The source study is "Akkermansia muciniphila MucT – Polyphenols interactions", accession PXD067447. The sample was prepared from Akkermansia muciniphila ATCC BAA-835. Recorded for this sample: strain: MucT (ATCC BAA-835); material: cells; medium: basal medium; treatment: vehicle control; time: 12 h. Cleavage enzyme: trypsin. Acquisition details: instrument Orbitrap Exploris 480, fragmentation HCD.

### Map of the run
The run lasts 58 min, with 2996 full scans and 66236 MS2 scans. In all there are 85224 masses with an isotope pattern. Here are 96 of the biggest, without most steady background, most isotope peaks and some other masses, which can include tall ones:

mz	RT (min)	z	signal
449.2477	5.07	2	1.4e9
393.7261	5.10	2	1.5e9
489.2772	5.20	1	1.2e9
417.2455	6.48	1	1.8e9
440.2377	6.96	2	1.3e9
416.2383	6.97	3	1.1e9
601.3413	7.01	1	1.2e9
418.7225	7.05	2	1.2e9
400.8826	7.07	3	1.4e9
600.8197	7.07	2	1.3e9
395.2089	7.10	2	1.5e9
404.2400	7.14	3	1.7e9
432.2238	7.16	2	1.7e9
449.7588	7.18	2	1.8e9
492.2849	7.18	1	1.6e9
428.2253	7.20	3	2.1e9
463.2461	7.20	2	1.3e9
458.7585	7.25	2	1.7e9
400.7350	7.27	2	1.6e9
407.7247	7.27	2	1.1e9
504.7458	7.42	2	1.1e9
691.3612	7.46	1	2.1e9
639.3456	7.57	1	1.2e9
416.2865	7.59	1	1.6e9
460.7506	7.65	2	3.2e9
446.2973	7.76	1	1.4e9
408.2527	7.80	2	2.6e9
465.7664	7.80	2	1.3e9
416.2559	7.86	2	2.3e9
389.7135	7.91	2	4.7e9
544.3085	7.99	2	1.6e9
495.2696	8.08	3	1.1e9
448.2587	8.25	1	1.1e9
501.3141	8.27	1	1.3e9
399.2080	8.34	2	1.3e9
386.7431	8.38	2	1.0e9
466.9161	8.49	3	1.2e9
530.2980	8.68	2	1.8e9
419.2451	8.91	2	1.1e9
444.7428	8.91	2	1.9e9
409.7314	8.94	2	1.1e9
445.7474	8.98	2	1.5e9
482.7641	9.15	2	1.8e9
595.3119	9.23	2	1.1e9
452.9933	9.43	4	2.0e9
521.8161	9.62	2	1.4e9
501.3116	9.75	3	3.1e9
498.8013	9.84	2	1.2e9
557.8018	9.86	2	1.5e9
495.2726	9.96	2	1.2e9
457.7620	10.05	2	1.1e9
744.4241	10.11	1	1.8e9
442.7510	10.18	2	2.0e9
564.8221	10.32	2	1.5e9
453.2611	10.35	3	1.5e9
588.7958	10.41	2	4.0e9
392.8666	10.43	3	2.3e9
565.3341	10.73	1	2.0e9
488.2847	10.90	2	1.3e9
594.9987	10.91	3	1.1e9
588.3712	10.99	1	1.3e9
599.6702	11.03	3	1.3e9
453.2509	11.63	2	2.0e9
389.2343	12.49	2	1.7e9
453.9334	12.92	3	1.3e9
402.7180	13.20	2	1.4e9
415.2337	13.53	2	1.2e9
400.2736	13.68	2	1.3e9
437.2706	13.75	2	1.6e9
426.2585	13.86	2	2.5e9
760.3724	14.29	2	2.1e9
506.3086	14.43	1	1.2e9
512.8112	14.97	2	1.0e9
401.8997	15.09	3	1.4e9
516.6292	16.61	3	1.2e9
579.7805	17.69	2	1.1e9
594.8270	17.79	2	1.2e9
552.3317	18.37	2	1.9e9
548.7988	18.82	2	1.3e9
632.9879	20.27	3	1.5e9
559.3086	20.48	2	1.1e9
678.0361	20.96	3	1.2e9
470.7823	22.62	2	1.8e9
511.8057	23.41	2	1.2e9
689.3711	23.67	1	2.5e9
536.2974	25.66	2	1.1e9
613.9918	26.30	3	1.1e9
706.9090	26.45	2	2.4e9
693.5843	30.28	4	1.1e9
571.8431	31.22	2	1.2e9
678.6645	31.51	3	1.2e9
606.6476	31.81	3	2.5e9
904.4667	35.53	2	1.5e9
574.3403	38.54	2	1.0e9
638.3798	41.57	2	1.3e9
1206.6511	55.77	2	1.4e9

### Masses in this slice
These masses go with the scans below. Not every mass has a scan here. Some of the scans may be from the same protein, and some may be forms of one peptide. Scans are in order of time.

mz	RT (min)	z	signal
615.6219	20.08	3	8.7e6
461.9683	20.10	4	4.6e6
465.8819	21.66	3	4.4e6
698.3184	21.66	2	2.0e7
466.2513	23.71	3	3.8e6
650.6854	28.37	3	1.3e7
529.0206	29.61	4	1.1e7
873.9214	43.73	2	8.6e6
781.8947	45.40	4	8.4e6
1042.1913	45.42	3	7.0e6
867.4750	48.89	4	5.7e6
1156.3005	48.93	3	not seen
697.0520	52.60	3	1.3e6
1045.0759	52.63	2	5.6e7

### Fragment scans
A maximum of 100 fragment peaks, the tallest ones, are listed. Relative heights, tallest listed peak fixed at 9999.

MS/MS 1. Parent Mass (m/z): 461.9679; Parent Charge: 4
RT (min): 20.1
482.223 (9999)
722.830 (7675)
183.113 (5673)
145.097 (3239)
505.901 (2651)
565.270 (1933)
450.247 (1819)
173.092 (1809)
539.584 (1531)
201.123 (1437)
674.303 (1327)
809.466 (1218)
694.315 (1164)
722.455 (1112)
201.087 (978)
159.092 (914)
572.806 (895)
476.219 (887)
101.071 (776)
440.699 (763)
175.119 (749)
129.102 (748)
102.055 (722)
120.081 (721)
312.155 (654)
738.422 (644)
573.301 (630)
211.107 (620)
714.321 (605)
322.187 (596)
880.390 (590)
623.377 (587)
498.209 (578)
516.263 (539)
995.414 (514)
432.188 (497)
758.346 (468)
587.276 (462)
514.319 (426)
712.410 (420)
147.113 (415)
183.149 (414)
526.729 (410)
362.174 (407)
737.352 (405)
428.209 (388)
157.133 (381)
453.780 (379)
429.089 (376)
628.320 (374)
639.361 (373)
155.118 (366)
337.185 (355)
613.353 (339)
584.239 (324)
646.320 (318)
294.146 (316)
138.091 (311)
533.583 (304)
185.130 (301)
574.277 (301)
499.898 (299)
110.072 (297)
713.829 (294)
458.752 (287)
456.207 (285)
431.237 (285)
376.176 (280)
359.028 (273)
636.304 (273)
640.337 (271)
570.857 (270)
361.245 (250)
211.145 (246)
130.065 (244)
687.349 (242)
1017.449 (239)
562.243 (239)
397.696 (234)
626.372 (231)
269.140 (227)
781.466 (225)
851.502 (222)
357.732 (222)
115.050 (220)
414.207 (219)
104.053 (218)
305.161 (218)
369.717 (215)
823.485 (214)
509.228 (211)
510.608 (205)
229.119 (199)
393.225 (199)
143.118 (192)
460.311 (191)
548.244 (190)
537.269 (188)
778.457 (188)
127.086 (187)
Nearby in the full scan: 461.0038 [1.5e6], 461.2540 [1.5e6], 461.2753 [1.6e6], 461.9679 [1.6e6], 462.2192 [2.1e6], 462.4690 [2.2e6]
Fragment ions: 175.12 y1, 322.19 y2, 393.23 y3, 450.25 y4, 565.27 y5, 694.32 y6, 880.39 y7, 440.70 y7++, 1017.45 y8, 509.23 y8++, 587.28 y9++, 674.30 y10++, 722.83 y11++, 482.22 y11+++, 758.35 y12++, 505.90 y12+++, 539.58 y13+++, 229.12 b2, 305.16 y2-NH3, 548.24 y5-NH3, 432.19 y7-NH3++, 713.83 y11-H2O++, 714.32 y11-NH3++, 211.11 b2-H2O, 312.16 b3-H2O, 102.06 a1, 201.12 a2, 145.10 int TA-CO, 173.09 int TA, 428.21 int PC[Propionamide]R, 110.07 immonium H, 120.08 immonium F, 159.09 immonium W
Potential peptides:
#1 EVTAPC[Propionamide]RHWEDGAFR	0.90

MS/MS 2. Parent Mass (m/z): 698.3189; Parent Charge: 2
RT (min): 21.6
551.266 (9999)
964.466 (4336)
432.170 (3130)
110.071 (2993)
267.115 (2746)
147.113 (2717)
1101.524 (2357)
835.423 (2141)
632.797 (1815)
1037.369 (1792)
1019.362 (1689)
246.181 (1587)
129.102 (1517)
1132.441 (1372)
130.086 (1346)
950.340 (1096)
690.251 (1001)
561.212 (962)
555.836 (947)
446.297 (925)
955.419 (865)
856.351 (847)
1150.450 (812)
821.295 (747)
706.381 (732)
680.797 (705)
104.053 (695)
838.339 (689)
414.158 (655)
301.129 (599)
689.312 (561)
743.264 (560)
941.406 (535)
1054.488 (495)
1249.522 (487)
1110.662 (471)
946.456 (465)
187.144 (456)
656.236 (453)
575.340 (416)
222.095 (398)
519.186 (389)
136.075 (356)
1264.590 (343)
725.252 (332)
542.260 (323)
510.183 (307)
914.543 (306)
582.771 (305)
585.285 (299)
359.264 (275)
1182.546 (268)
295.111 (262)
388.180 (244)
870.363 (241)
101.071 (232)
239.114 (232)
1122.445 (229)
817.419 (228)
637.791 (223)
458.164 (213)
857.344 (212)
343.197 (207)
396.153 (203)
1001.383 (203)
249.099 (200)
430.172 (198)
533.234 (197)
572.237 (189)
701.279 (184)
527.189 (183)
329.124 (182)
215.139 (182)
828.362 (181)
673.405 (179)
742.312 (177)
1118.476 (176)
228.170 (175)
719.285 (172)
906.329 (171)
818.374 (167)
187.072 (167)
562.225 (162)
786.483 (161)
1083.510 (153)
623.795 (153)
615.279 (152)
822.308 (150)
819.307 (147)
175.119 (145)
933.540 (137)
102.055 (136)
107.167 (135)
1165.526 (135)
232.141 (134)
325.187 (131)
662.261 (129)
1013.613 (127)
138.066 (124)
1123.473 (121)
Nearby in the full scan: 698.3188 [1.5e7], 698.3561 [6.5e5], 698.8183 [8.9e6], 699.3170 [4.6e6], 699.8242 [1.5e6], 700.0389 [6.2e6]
Fragment ions: 147.11 y1, 246.18 y2, 359.26 y3, 446.30 y4, 575.34 y5, 706.38 y6, 835.42 y7, 964.47 y8, 1101.52 y9, 551.27 y9++, 1264.59 y10, 632.80 y10++, 295.11 b2, 432.17 b3, 561.21 b4, 690.25 b5, 821.30 b6, 950.34 b7, 1037.37 b8, 519.19 b8++, 1150.45 b9, 1249.52 b10, 129.10 y1-H2O, 130.09 y1-NH3, 228.17 y2-H2O, 817.42 y7-H2O, 946.46 y8-H2O, 1083.51 y9-H2O, 542.26 y9-H2O++, 623.80 y10-H2O++, 414.16 b3-H2O, 1019.36 b8-H2O, 510.18 b8-H2O++, 1132.44 b9-H2O, 267.12 a2, 662.26 a5, 689.31 prec-H2O++, 301.13 int YH, 396.15 int HEE, 430.17 int YHE, 527.19 int HEEM, 102.06 immonium E, 104.05 immonium M, 110.07 immonium H, 136.08 immonium Y
Potential peptides:
#1 MYHEEMESLVK	0.99
Likely also present: GEVPVGAIVVKDGR [z=2] - 175.12 y1, 187.07 b2, 232.14 y2, 786.48 y7, 914.54 y9, 1013.61 y10, 1110.66 y11

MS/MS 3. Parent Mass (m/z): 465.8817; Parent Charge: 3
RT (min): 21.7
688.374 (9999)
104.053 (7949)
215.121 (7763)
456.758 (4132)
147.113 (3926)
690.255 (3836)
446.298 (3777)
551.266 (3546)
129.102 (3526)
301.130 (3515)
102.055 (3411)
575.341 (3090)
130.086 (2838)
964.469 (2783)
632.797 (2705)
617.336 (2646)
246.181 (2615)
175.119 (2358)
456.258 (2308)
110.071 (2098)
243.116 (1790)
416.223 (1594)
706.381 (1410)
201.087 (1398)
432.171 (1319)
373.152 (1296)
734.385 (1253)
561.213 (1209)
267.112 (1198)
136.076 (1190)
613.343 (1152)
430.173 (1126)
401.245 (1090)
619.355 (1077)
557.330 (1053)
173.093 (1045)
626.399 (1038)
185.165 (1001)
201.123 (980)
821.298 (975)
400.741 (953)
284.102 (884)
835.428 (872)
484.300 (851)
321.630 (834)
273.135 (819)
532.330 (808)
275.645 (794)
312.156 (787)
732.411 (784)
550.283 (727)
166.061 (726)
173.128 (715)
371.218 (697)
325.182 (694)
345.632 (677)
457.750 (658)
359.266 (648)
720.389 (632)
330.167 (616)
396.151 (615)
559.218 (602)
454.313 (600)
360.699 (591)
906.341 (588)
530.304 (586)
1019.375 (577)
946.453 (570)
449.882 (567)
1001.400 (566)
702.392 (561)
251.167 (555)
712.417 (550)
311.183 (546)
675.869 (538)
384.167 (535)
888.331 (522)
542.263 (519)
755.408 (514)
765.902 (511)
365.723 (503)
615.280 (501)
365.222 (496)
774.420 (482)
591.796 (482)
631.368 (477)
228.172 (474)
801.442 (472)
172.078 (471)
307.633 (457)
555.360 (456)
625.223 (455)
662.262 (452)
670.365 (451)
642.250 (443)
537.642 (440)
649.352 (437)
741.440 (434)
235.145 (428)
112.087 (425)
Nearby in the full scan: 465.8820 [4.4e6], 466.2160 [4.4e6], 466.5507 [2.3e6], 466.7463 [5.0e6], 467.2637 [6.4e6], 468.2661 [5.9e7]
Same neutral mass as scan 2, at another charge and at about the same time. Recurring here: scan 2's y3, y4, y5, y6, y7, y8, y9++ and y10++.
Fragment ions: 147.11 y1, 246.18 y2, 359.27 y3, 446.30 y4, 575.34 y5, 706.38 y6, 835.43 y7, 964.47 y8, 551.27 y9++, 632.80 y10++, 432.17 b3, 561.21 b4, 690.26 b5, 345.63 b5++, 821.30 b6, 129.10 y1-H2O, 130.09 y1-NH3, 228.17 y2-H2O, 557.33 y5-H2O, 688.37 y6-H2O, 946.45 y8-H2O, 542.26 y9-H2O++, 662.26 a5, 173.13 int SL-CO, 201.12 int SL, 273.14 int YH-CO, 301.13 int YH, 312.16 int ESL-H2O, 330.17 int ESL, 396.15 int HEE, 430.17 int YHE, 559.22 int YHEE, 102.06 immonium E, 104.05 immonium M, 110.07 immonium H, 136.08 immonium Y
Potential peptides:
#1 MYHEEMESLVK	0.99

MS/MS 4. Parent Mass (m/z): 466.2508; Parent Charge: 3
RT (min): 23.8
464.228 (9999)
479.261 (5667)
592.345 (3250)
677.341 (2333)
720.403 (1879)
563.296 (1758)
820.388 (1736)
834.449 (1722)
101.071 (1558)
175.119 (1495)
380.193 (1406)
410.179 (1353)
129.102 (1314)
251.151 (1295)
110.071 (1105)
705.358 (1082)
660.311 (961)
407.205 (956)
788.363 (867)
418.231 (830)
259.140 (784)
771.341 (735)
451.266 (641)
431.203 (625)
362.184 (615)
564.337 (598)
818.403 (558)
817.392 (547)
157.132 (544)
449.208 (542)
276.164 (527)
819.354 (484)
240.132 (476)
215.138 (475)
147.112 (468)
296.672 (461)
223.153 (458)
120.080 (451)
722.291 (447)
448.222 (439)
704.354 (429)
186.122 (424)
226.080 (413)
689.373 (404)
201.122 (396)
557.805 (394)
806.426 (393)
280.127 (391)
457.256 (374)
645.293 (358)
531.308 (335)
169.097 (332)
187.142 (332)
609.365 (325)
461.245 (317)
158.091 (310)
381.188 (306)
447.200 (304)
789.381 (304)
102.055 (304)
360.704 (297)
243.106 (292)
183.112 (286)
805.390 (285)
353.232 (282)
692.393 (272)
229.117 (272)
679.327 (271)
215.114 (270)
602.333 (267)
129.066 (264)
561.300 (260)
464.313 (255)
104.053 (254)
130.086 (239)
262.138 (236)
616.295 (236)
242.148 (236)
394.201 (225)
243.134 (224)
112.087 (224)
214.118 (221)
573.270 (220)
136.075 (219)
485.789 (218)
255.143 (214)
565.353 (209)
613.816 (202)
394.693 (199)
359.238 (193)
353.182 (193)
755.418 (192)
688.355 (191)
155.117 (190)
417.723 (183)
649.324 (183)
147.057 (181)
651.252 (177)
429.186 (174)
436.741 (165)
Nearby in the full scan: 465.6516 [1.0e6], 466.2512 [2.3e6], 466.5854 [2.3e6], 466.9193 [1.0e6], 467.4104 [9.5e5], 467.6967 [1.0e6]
Fragment ions: 175.12 y1, 276.16 y2, 407.21 y3, 464.23 y4, 563.30 y5, 677.34 y6, 805.39 y7, 251.15 b2, 380.19 b3, 479.26 b4, 240.13 b4++, 592.35 b5, 296.67 b5++, 720.40 b6, 360.70 b6++, 834.45 b7, 417.72 b7++, 561.30 b10++, 158.09 y1-NH3, 259.14 y2-NH3, 447.20 y4-NH3, 660.31 y6-NH3, 788.36 y7-NH3, 394.20 y7-H2O++, 394.69 y7-NH3++, 362.18 b3-H2O, 461.25 b4-H2O, 223.15 a2, 451.27 a4, 186.12 int NV-CO, 201.12 int EV-CO, 214.12 int NV, 215.14 int LE-CO, 229.12 int EV, 242.15 int LQ, 243.13 int LE, 101.07 immonium Q, 102.06 immonium E, 104.05 immonium M, 110.07 immonium H, 112.09 immonium R-NH3
Potential peptides:
#1 HLEVLQNVGMTR	0.99

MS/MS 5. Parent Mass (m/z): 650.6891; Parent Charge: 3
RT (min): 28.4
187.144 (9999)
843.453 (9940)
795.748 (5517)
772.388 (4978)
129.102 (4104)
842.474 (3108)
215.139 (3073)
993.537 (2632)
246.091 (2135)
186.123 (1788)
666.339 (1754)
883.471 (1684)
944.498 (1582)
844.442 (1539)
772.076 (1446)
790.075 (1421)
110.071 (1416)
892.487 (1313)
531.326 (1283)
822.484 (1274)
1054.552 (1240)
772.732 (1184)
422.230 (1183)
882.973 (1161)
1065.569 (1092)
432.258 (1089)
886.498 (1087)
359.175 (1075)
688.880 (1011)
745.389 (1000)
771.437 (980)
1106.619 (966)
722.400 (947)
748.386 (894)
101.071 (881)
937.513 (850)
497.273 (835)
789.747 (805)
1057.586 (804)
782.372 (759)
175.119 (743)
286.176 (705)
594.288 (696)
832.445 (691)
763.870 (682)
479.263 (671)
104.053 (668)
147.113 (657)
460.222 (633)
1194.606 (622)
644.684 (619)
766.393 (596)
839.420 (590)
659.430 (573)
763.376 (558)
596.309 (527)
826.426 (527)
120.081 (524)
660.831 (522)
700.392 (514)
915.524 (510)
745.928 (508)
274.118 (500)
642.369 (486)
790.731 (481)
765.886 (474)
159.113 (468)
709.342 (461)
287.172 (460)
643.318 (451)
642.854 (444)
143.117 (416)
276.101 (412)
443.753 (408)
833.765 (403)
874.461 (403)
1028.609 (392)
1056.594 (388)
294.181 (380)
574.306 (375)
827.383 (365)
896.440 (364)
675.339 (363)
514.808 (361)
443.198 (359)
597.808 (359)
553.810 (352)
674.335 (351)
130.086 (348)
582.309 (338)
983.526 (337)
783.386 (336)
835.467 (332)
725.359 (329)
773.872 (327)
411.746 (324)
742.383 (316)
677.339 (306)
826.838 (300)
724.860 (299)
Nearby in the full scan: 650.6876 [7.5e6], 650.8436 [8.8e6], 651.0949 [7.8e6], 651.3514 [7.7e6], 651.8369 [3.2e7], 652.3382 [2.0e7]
Fragment ions: 147.11 y1, 294.18 y2, 479.26 y4, 594.29 y5, 835.47 y7, 892.49 y8, 993.54 y9, 497.27 y9++, 1106.62 y10, 553.81 y10++, 688.88 y13++, 832.45 y15++, 882.97 y16++, 186.12 b2, 287.17 b3, 574.31 b5, 844.44 b8, 129.10 y1-H2O, 130.09 y1-NH3, 826.43 b8-H2O, 644.68 prec-H2O+++, 101.07 immonium Q, 120.08 immonium F, 883.47 y16++ iso1
Potential peptides:
#1 GKTC[Propionamide]IGNVITGIKDGQFK	0.75

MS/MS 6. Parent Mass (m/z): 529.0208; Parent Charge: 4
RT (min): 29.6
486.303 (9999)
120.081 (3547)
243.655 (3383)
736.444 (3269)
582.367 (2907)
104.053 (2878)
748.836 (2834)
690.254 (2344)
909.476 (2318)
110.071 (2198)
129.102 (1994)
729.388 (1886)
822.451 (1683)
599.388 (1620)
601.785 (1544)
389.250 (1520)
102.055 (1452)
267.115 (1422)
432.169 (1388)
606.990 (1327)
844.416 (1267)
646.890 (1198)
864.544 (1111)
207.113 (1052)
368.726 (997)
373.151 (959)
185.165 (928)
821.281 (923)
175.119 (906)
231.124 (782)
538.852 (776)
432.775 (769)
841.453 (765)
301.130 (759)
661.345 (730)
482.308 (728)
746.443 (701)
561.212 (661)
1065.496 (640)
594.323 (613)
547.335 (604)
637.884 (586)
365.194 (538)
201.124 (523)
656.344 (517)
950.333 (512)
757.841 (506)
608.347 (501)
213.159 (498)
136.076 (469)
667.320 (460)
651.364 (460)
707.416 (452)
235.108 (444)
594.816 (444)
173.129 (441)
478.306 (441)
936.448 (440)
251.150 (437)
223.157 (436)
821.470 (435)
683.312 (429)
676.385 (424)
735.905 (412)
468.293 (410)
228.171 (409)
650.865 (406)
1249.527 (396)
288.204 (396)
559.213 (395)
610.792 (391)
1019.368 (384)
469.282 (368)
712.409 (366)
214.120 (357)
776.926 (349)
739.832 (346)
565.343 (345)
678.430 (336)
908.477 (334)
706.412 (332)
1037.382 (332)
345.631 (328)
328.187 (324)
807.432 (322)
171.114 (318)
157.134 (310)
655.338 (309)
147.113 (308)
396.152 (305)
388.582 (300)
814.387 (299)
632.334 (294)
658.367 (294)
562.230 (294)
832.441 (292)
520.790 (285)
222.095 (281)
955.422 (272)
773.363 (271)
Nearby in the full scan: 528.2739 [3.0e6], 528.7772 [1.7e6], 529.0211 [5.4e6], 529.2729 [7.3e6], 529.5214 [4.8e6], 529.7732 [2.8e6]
Compared with scan 3, this peptide measures about 717.43 Da heavier. The peaks in common include scan 3's b3, b4, b5 and b5++. Moved by the same mass: that scan's y1 to 864.54 (y7 here).
Fragment ions: 175.12 y1, 288.20 y2, 389.25 y3, 486.30 y4, 243.66 y4++, 599.39 y5, 736.44 y6, 368.73 y6++, 864.54 y7, 432.78 y7++, 482.31 y8++, 538.85 y9++, 582.37 y10++, 388.58 y10+++, 646.89 y11++, 712.41 y12++, 776.93 y13++, 841.45 y14++, 606.99 y15+++, 661.35 y16+++, 432.17 b3, 561.21 b4, 690.25 b5, 345.63 b5++, 950.33 b7, 1037.38 b8, 1249.53 b10, 757.84 b12++, 814.39 b13++, 468.29 y4-H2O, 469.28 y4-NH3, 637.88 y11-H2O++, 832.44 y14-H2O++, 1019.37 b8-H2O, 748.84 b12-H2O++, 267.12 a2, 173.13 int SL-CO, 185.17 int LV-CO, 201.12 int SL, 213.16 int LV, 223.16 int HI-CO, 228.17 int VK, 251.15 int HI, 301.13 int YH, 396.15 int HEE, 559.21 int YHEE, 102.06 immonium E, 104.05 immonium M, 110.07 immonium H, 136.08 immonium Y
Potential peptides:
#1 MYHEEMESLVKHIPTIR	0.99

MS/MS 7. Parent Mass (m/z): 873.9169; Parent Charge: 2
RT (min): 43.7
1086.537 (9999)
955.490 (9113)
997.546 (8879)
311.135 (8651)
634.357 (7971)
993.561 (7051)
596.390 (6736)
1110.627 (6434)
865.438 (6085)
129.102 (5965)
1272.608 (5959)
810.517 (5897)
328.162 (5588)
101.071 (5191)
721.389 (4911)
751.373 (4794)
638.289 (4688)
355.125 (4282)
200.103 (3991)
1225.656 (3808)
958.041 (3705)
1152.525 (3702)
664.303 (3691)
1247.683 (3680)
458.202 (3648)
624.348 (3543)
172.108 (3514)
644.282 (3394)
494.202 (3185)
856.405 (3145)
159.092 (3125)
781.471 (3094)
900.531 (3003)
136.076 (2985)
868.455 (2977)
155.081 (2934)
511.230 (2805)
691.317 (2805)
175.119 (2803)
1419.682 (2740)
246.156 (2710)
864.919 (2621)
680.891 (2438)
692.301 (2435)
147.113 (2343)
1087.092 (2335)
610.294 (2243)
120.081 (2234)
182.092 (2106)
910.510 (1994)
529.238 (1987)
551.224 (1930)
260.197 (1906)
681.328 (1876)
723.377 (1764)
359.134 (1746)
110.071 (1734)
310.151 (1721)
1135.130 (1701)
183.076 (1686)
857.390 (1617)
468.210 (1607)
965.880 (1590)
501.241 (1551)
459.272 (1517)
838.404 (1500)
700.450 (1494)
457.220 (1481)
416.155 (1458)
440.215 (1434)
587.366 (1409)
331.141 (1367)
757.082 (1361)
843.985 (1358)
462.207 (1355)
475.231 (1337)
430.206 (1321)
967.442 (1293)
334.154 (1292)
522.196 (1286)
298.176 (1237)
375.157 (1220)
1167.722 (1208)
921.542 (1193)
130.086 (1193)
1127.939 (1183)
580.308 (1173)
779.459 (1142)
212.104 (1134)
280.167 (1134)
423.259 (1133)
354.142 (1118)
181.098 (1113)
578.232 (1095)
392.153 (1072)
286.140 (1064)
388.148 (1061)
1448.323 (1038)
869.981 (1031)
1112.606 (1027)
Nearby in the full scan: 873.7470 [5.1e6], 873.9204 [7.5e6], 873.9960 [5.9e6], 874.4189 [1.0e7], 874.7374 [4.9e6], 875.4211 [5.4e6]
Fragment ions: 147.11 y1, 260.20 y2, 423.26 y3, 634.36 y5, 721.39 y6, 868.46 y7, 955.49 y8, 1086.54 y9, 1272.61 y10, 1419.68 y11, 200.10 b2, 328.16 b3, 475.23 b4, 129.10 y1-H2O, 130.09 y1-NH3, 182.09 b2-H2O, 183.08 b2-NH3, 310.15 b3-H2O, 311.14 b3-NH3, 457.22 b4-H2O, 458.20 b4-NH3, 644.28 b5-NH3, 101.07 a1, 172.11 a2, 864.92 prec-H2O++, 120.08 immonium F, 136.08 immonium Y, 159.09 immonium W
Potential peptides:
#1 QAQFWMSFSPNYLK	0.99
Likely also present: ISLGVRQLEDNPWADIESRFPIGTVIKGQVR [z=4] - 175.12 y1, 587.37 y5, 700.45 y6, 1167.72 y11, 1225.66 b11

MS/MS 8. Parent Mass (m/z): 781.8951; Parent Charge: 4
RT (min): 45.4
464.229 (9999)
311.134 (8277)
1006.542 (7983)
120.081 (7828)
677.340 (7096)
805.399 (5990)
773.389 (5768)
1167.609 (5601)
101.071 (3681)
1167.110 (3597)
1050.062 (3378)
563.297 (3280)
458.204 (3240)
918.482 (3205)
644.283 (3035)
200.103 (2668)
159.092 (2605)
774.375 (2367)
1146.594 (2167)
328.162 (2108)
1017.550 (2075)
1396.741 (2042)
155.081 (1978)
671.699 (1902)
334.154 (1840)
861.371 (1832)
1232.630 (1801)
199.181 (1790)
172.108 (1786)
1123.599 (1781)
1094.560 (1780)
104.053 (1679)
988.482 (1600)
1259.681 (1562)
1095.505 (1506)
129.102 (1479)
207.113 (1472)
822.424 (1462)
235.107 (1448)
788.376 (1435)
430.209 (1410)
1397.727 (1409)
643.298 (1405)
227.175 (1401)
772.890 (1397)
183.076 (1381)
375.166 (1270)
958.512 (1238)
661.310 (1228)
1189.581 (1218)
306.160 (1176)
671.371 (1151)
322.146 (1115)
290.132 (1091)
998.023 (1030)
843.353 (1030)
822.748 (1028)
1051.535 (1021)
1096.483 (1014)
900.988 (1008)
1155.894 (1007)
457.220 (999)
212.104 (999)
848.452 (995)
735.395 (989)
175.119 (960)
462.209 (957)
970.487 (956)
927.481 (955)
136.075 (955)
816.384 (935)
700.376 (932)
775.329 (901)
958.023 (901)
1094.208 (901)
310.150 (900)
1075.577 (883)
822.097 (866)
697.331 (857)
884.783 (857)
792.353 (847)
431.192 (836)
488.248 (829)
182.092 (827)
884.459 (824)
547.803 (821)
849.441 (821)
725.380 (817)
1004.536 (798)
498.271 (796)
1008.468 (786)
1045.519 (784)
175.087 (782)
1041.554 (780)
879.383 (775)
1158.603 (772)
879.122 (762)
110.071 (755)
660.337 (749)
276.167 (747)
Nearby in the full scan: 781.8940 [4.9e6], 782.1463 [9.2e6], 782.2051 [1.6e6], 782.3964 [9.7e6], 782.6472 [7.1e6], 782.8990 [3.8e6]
Compared with scan 4, this peptide measures about 1727.82 Da heavier. Recurring here: that scan's y1, y2, y4, y5, y6 and y7.
Fragment ions: 175.12 y1, 276.17 y2, 464.23 y4, 563.30 y5, 677.34 y6, 805.40 y7, 918.48 y8, 1017.55 y9, 1146.59 y10, 1259.68 y11, 1396.74 y12, 900.99 y15++, 958.02 y16++, 1006.54 y17++, 671.37 y17+++, 1050.06 y18++, 700.38 y18+++, 1123.60 y19++, 1167.11 y20++, 1232.63 y21++, 822.10 y21+++, 200.10 b2, 328.16 b3, 661.31 b5, 792.35 b6, 879.38 b7, 788.38 y7-NH3, 998.02 y17-NH3++, 1041.55 y18-NH3++, 1158.60 y20-NH3++, 182.09 b2-H2O, 183.08 b2-NH3, 310.15 b3-H2O, 311.13 b3-NH3, 457.22 b4-H2O, 458.20 b4-NH3, 643.30 b5-H2O, 644.28 b5-NH3, 775.33 b6-NH3, 861.37 b7-H2O, 101.07 a1, 172.11 a2, 207.11 int SF-CO, 212.10 int PN, 235.11 int SF, 306.16 int FW-CO, 334.15 int FW, 375.17 int PNY, 488.25 int PNYL, 104.05 immonium M, 110.07 immonium H, 120.08 immonium F, 136.08 immonium Y, 159.09 immonium W, 671.70 y17+++ iso1, 822.42 y21+++ iso1, 1167.61 y20++ iso1
Potential peptides:
#1 QAQFWMSFSPNYLKHLEVLQNVGMTR	0.99

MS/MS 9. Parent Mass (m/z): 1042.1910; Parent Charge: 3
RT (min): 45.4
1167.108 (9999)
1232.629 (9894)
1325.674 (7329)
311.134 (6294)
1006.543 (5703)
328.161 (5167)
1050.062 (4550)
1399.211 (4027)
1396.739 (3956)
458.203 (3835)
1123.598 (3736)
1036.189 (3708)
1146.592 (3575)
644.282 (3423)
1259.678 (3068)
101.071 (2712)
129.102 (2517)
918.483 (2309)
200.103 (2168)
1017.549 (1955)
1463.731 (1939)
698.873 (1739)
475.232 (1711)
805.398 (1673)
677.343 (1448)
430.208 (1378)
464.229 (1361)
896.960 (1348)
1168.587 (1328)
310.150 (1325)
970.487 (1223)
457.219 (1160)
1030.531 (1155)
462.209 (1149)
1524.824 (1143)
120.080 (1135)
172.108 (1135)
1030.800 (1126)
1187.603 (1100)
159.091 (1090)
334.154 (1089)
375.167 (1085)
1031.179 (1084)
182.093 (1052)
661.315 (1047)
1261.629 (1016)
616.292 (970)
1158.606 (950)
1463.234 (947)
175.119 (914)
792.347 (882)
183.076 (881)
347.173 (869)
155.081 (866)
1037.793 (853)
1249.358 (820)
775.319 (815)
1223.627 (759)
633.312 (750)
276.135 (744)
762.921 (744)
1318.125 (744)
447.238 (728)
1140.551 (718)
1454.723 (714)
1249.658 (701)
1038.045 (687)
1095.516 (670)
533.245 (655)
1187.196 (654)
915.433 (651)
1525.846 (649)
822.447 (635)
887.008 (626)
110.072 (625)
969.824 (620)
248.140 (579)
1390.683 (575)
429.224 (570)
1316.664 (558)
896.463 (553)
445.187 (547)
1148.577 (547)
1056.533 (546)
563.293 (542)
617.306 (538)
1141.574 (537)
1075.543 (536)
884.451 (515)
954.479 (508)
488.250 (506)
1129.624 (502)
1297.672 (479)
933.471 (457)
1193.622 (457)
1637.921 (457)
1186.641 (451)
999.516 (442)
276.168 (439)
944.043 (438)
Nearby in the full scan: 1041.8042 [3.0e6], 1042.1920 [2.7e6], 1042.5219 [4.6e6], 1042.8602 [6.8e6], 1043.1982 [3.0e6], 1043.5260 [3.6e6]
The same neutral mass as scan 8, at another charge and at about the same time. The peaks in common include that scan's y10, y11, y12, y17++, y18++, y19++, y20++ and y21++.
Fragment ions: 175.12 y1, 276.17 y2, 464.23 y4, 563.29 y5, 677.34 y6, 805.40 y7, 918.48 y8, 1017.55 y9, 1146.59 y10, 1259.68 y11, 1396.74 y12, 698.87 y12++, 1524.82 y13, 762.92 y13++, 1637.92 y14, 1006.54 y17++, 1050.06 y18++, 1123.60 y19++, 1167.11 y20++, 1232.63 y21++, 1325.67 y22++, 1399.21 y23++, 1463.23 y24++, 200.10 b2, 328.16 b3, 475.23 b4, 661.32 b5, 792.35 b6, 1158.61 y20-NH3++, 1223.63 y21-H2O++, 1316.66 y22-H2O++, 1390.68 y23-NH3++, 1454.72 y24-NH3++, 182.09 b2-H2O, 183.08 b2-NH3, 310.15 b3-H2O, 311.13 b3-NH3, 457.22 b4-H2O, 458.20 b4-NH3, 644.28 b5-NH3, 775.32 b6-NH3, 1095.52 b18-NH3++, 101.07 a1, 172.11 a2, 447.24 a4, 633.31 a5, 1036.19 prec-H2O+++, 248.14 int QF-CO, 276.14 int QF, 334.15 int FW, 347.17 int AQF, 375.17 int PNY, 488.25 int PNYL, 110.07 immonium H, 120.08 immonium F, 159.09 immonium W, 1463.73 y24++ iso1
Potential peptides:
#1 QAQFWMSFSPNYLKHLEVLQNVGMTR	0.99

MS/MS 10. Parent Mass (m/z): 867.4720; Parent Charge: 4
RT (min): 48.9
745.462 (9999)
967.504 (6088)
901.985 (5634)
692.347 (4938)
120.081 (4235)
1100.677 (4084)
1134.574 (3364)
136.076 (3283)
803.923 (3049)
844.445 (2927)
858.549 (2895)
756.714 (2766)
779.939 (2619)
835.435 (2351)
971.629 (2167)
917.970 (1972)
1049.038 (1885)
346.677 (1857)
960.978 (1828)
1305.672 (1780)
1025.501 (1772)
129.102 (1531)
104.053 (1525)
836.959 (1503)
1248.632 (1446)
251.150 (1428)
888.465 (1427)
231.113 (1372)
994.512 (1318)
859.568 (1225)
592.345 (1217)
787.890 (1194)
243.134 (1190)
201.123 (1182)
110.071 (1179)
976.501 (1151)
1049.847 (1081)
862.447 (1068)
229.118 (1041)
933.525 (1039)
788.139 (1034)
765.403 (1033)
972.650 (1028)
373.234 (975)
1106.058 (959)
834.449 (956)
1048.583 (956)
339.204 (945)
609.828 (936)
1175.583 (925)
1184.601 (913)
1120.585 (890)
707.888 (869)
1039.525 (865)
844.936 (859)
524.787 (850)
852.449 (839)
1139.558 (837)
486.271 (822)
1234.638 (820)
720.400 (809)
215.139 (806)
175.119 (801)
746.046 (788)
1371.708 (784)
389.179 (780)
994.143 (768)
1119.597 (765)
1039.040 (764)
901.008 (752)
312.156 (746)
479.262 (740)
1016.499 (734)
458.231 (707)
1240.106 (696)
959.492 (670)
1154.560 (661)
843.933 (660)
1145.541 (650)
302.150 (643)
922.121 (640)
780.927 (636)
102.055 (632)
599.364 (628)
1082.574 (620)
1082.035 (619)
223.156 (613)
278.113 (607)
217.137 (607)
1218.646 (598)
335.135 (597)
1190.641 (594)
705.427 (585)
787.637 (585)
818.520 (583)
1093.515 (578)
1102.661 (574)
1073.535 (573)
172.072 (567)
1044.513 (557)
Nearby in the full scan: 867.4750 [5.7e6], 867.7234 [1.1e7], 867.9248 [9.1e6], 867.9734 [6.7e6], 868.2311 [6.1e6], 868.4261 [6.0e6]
Compared with scan 4, this peptide measures about 2070.13 Da heavier. Recurring here: scan 4's b2, b4, b5, b6 and b7.
Fragment ions: 745.46 y6, 373.23 y6++, 858.55 y7, 971.63 y8, 1100.68 y9, 251.15 b2, 479.26 b4, 592.35 b5, 720.40 b6, 834.45 b7, 933.53 b8, 803.92 b14++, 852.45 b15++, 901.99 b16++, 967.50 b17++, 1049.04 b18++, 1106.06 b19++, 1134.57 b20++, 756.71 b20+++, 1248.63 b22++, 129.10 y1-H2O, 843.93 b15-NH3++, 1175.58 b21-NH3++, 1240.11 b22-NH3++, 223.16 a2, 172.07 int NG, 201.12 int EV-CO, 215.14 int LE-CO, 229.12 int EV, 243.13 int LE, 278.11 int YN, 312.16 int DPV, 335.14 int YNG, 339.20 int PLQ, 486.27 int TRID, 102.06 immonium E, 104.05 immonium M, 110.07 immonium H, 120.08 immonium F, 136.08 immonium Y
Potential peptides:
#1 HLEVLQNVGMTRIDPVMYNGVEIIPLQFLK	0.99

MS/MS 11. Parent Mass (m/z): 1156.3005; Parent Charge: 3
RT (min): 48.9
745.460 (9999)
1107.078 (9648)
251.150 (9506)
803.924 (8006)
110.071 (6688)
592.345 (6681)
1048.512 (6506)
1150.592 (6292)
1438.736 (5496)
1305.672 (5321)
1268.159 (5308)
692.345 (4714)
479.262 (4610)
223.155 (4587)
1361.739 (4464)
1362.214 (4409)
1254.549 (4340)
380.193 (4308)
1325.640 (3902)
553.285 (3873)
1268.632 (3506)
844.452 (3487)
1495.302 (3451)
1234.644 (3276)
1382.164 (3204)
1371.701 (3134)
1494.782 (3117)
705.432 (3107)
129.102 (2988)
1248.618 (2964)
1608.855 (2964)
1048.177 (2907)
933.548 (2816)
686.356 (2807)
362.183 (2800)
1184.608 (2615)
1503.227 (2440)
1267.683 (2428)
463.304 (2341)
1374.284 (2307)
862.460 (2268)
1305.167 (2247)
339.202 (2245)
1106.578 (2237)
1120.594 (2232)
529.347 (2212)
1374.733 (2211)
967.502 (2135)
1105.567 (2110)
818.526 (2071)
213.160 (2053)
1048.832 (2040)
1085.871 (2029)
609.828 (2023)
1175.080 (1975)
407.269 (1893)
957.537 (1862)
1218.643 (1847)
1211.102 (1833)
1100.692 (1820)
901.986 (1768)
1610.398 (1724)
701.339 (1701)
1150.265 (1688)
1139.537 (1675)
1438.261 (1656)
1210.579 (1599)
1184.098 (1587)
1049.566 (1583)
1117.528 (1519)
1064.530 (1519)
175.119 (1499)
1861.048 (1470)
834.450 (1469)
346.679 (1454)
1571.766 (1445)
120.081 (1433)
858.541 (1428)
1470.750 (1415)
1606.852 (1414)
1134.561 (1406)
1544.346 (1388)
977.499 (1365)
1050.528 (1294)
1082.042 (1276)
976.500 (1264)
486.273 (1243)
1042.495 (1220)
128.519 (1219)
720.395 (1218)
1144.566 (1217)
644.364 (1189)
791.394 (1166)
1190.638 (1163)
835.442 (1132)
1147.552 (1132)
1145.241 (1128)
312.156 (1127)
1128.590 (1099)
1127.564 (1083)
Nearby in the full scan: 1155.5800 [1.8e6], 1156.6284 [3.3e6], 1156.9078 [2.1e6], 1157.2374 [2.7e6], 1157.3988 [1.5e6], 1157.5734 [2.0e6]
The same neutral mass as scan 10, in a different charge state and at about the same time. Shared peaks include that scan's b14++, b16++, b17++, b20++, b22++, y6, y7 and y9.
Fragment ions: 407.27 y3, 745.46 y6, 858.54 y7, 1100.69 y9, 1861.05 y16, 1267.68 y22++, 1438.26 y25++, 1494.78 y26++, 1544.35 y27++, 1608.86 y28++, 251.15 b2, 380.19 b3, 479.26 b4, 592.35 b5, 720.40 b6, 834.45 b7, 1606.85 b14, 803.92 b14++, 901.99 b16++, 967.50 b17++, 1134.56 b20++, 1184.10 b21++, 1248.62 b22++, 1305.17 b23++, 129.10 y1-H2O, 362.18 b3-H2O, 1175.08 b21-H2O++, 223.16 a2, 1150.27 prec-H2O+++, 312.16 int DPV, 339.20 int PLQ, 486.27 int PLQF, 110.07 immonium H, 120.08 immonium F, 1150.59 prec-H2O+++ iso1, 1184.61 b21++ iso1
Potential peptides:
#1 HLEVLQNVGMTRIDPVMYNGVEIIPLQFLK	0.90
Likely also present: VILHELLDDAADLESFDTVHNYIAEDQIIR [z=3] - 175.12 y1, 213.16 b2, 463.30 b4, 529.35 y4, 705.43 b6, 844.45 y7, 957.54 y8, 1120.59 y9, 1190.64 b11, 1234.64 y10, 1305.67 b12, 1371.70 y11

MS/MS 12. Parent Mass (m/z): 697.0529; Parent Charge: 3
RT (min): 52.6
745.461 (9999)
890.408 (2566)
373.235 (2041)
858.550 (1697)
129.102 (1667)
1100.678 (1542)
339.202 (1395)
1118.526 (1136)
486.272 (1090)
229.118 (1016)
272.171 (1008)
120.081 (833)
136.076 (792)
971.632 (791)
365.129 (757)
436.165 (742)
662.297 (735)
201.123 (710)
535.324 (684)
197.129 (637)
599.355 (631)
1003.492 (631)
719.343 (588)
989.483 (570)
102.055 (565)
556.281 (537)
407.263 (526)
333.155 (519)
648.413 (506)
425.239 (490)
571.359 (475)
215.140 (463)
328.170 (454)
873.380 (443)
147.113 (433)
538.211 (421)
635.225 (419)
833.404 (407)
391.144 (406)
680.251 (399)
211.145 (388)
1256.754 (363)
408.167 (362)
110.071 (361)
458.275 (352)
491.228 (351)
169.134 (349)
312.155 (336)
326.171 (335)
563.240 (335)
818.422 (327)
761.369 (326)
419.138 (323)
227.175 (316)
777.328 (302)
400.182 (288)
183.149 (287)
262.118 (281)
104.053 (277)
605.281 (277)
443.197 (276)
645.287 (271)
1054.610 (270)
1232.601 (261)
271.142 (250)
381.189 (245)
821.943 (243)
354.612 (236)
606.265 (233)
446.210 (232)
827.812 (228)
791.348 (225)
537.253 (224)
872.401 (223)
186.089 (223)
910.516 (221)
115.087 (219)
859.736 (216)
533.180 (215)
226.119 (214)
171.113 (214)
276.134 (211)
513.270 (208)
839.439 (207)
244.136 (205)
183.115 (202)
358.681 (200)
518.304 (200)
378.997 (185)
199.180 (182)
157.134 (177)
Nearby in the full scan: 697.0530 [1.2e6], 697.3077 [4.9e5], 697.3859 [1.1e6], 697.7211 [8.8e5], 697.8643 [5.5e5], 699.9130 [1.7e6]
Relative to scan 10, this peptide measures about 1377.72 Da lighter. Shared peaks include that scan's y6, y6++, y7, y8 and y9.
Fragment ions: 147.11 y1, 407.26 y3, 535.32 y4, 648.41 y5, 745.46 y6, 373.24 y6++, 858.55 y7, 971.63 y8, 1100.68 y9, 1256.75 y11, 229.12 b2, 326.17 b3, 425.24 b4, 556.28 b5, 719.34 b6, 890.41 b8, 989.48 b9, 1118.53 b10, 129.10 y1-H2O, 518.30 y4-NH3, 872.40 b8-H2O, 873.38 b8-NH3, 201.12 a2, 169.13 int PV-CO, 183.15 int IP-CO, 197.13 int PV, 199.18 int II-CO, 211.15 int IP, 227.18 int II, 271.14 int NGV, 276.13 int QF, 312.16 int DPV, 328.17 int PVM, 339.20 int PLQ, 400.18 int NGVE, 443.20 int DPVM, 486.27 int PLQF, 599.36 int PLQFL, 662.30 int PVMYNG, 102.06 immonium E, 104.05 immonium M, 120.08 immonium F, 136.08 immonium Y
Potential peptides:
#1 IDPVMYNGVEIIPLQFLK	0.99

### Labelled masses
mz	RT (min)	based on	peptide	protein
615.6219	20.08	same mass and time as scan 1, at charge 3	EVTAPC[Propionamide]RHWEDGAFR	Saccharopine dehydrogenase (B2ULU8)
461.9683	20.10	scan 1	EVTAPC[Propionamide]RHWEDGAFR	Saccharopine dehydrogenase (B2ULU8)
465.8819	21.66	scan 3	MYHEEMESLVK	Saccharopine dehydrogenase (B2ULU8)
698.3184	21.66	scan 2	MYHEEMESLVK	Saccharopine dehydrogenase (B2ULU8)
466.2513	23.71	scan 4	HLEVLQNVGMTR	Saccharopine dehydrogenase (B2ULU8)
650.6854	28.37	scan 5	GKTC[Propionamide]IGNVITGIKDGQFK (uncertain)	Saccharopine dehydrogenase (B2ULU8), if the peptide is right
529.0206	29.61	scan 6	MYHEEMESLVKHIPTIR	Saccharopine dehydrogenase (B2ULU8)
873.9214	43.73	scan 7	QAQFWMSFSPNYLK	Saccharopine dehydrogenase (B2ULU8)
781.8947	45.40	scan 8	QAQFWMSFSPNYLKHLEVLQNVGMTR	Saccharopine dehydrogenase (B2ULU8)
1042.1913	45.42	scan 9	QAQFWMSFSPNYLKHLEVLQNVGMTR	Saccharopine dehydrogenase (B2ULU8)
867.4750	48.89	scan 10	HLEVLQNVGMTRIDPVMYNGVEIIPLQFLK	Saccharopine dehydrogenase (B2ULU8)
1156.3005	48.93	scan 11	HLEVLQNVGMTRIDPVMYNGVEIIPLQFLK	Saccharopine dehydrogenase (B2ULU8)
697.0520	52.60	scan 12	IDPVMYNGVEIIPLQFLK	Saccharopine dehydrogenase (B2ULU8)
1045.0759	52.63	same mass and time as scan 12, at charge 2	IDPVMYNGVEIIPLQFLK	Saccharopine dehydrogenase (B2ULU8)

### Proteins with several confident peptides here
- Scans 1, 2, 3, 4, 6, 7, 8, 9, 10, 11 and 12: 8 peptides of Saccharopine dehydrogenase (Amuc_0148, B2ULU8). These scans cover residues 191-205 and 230-290 of its 409 residues. Scan 5 may belong here too.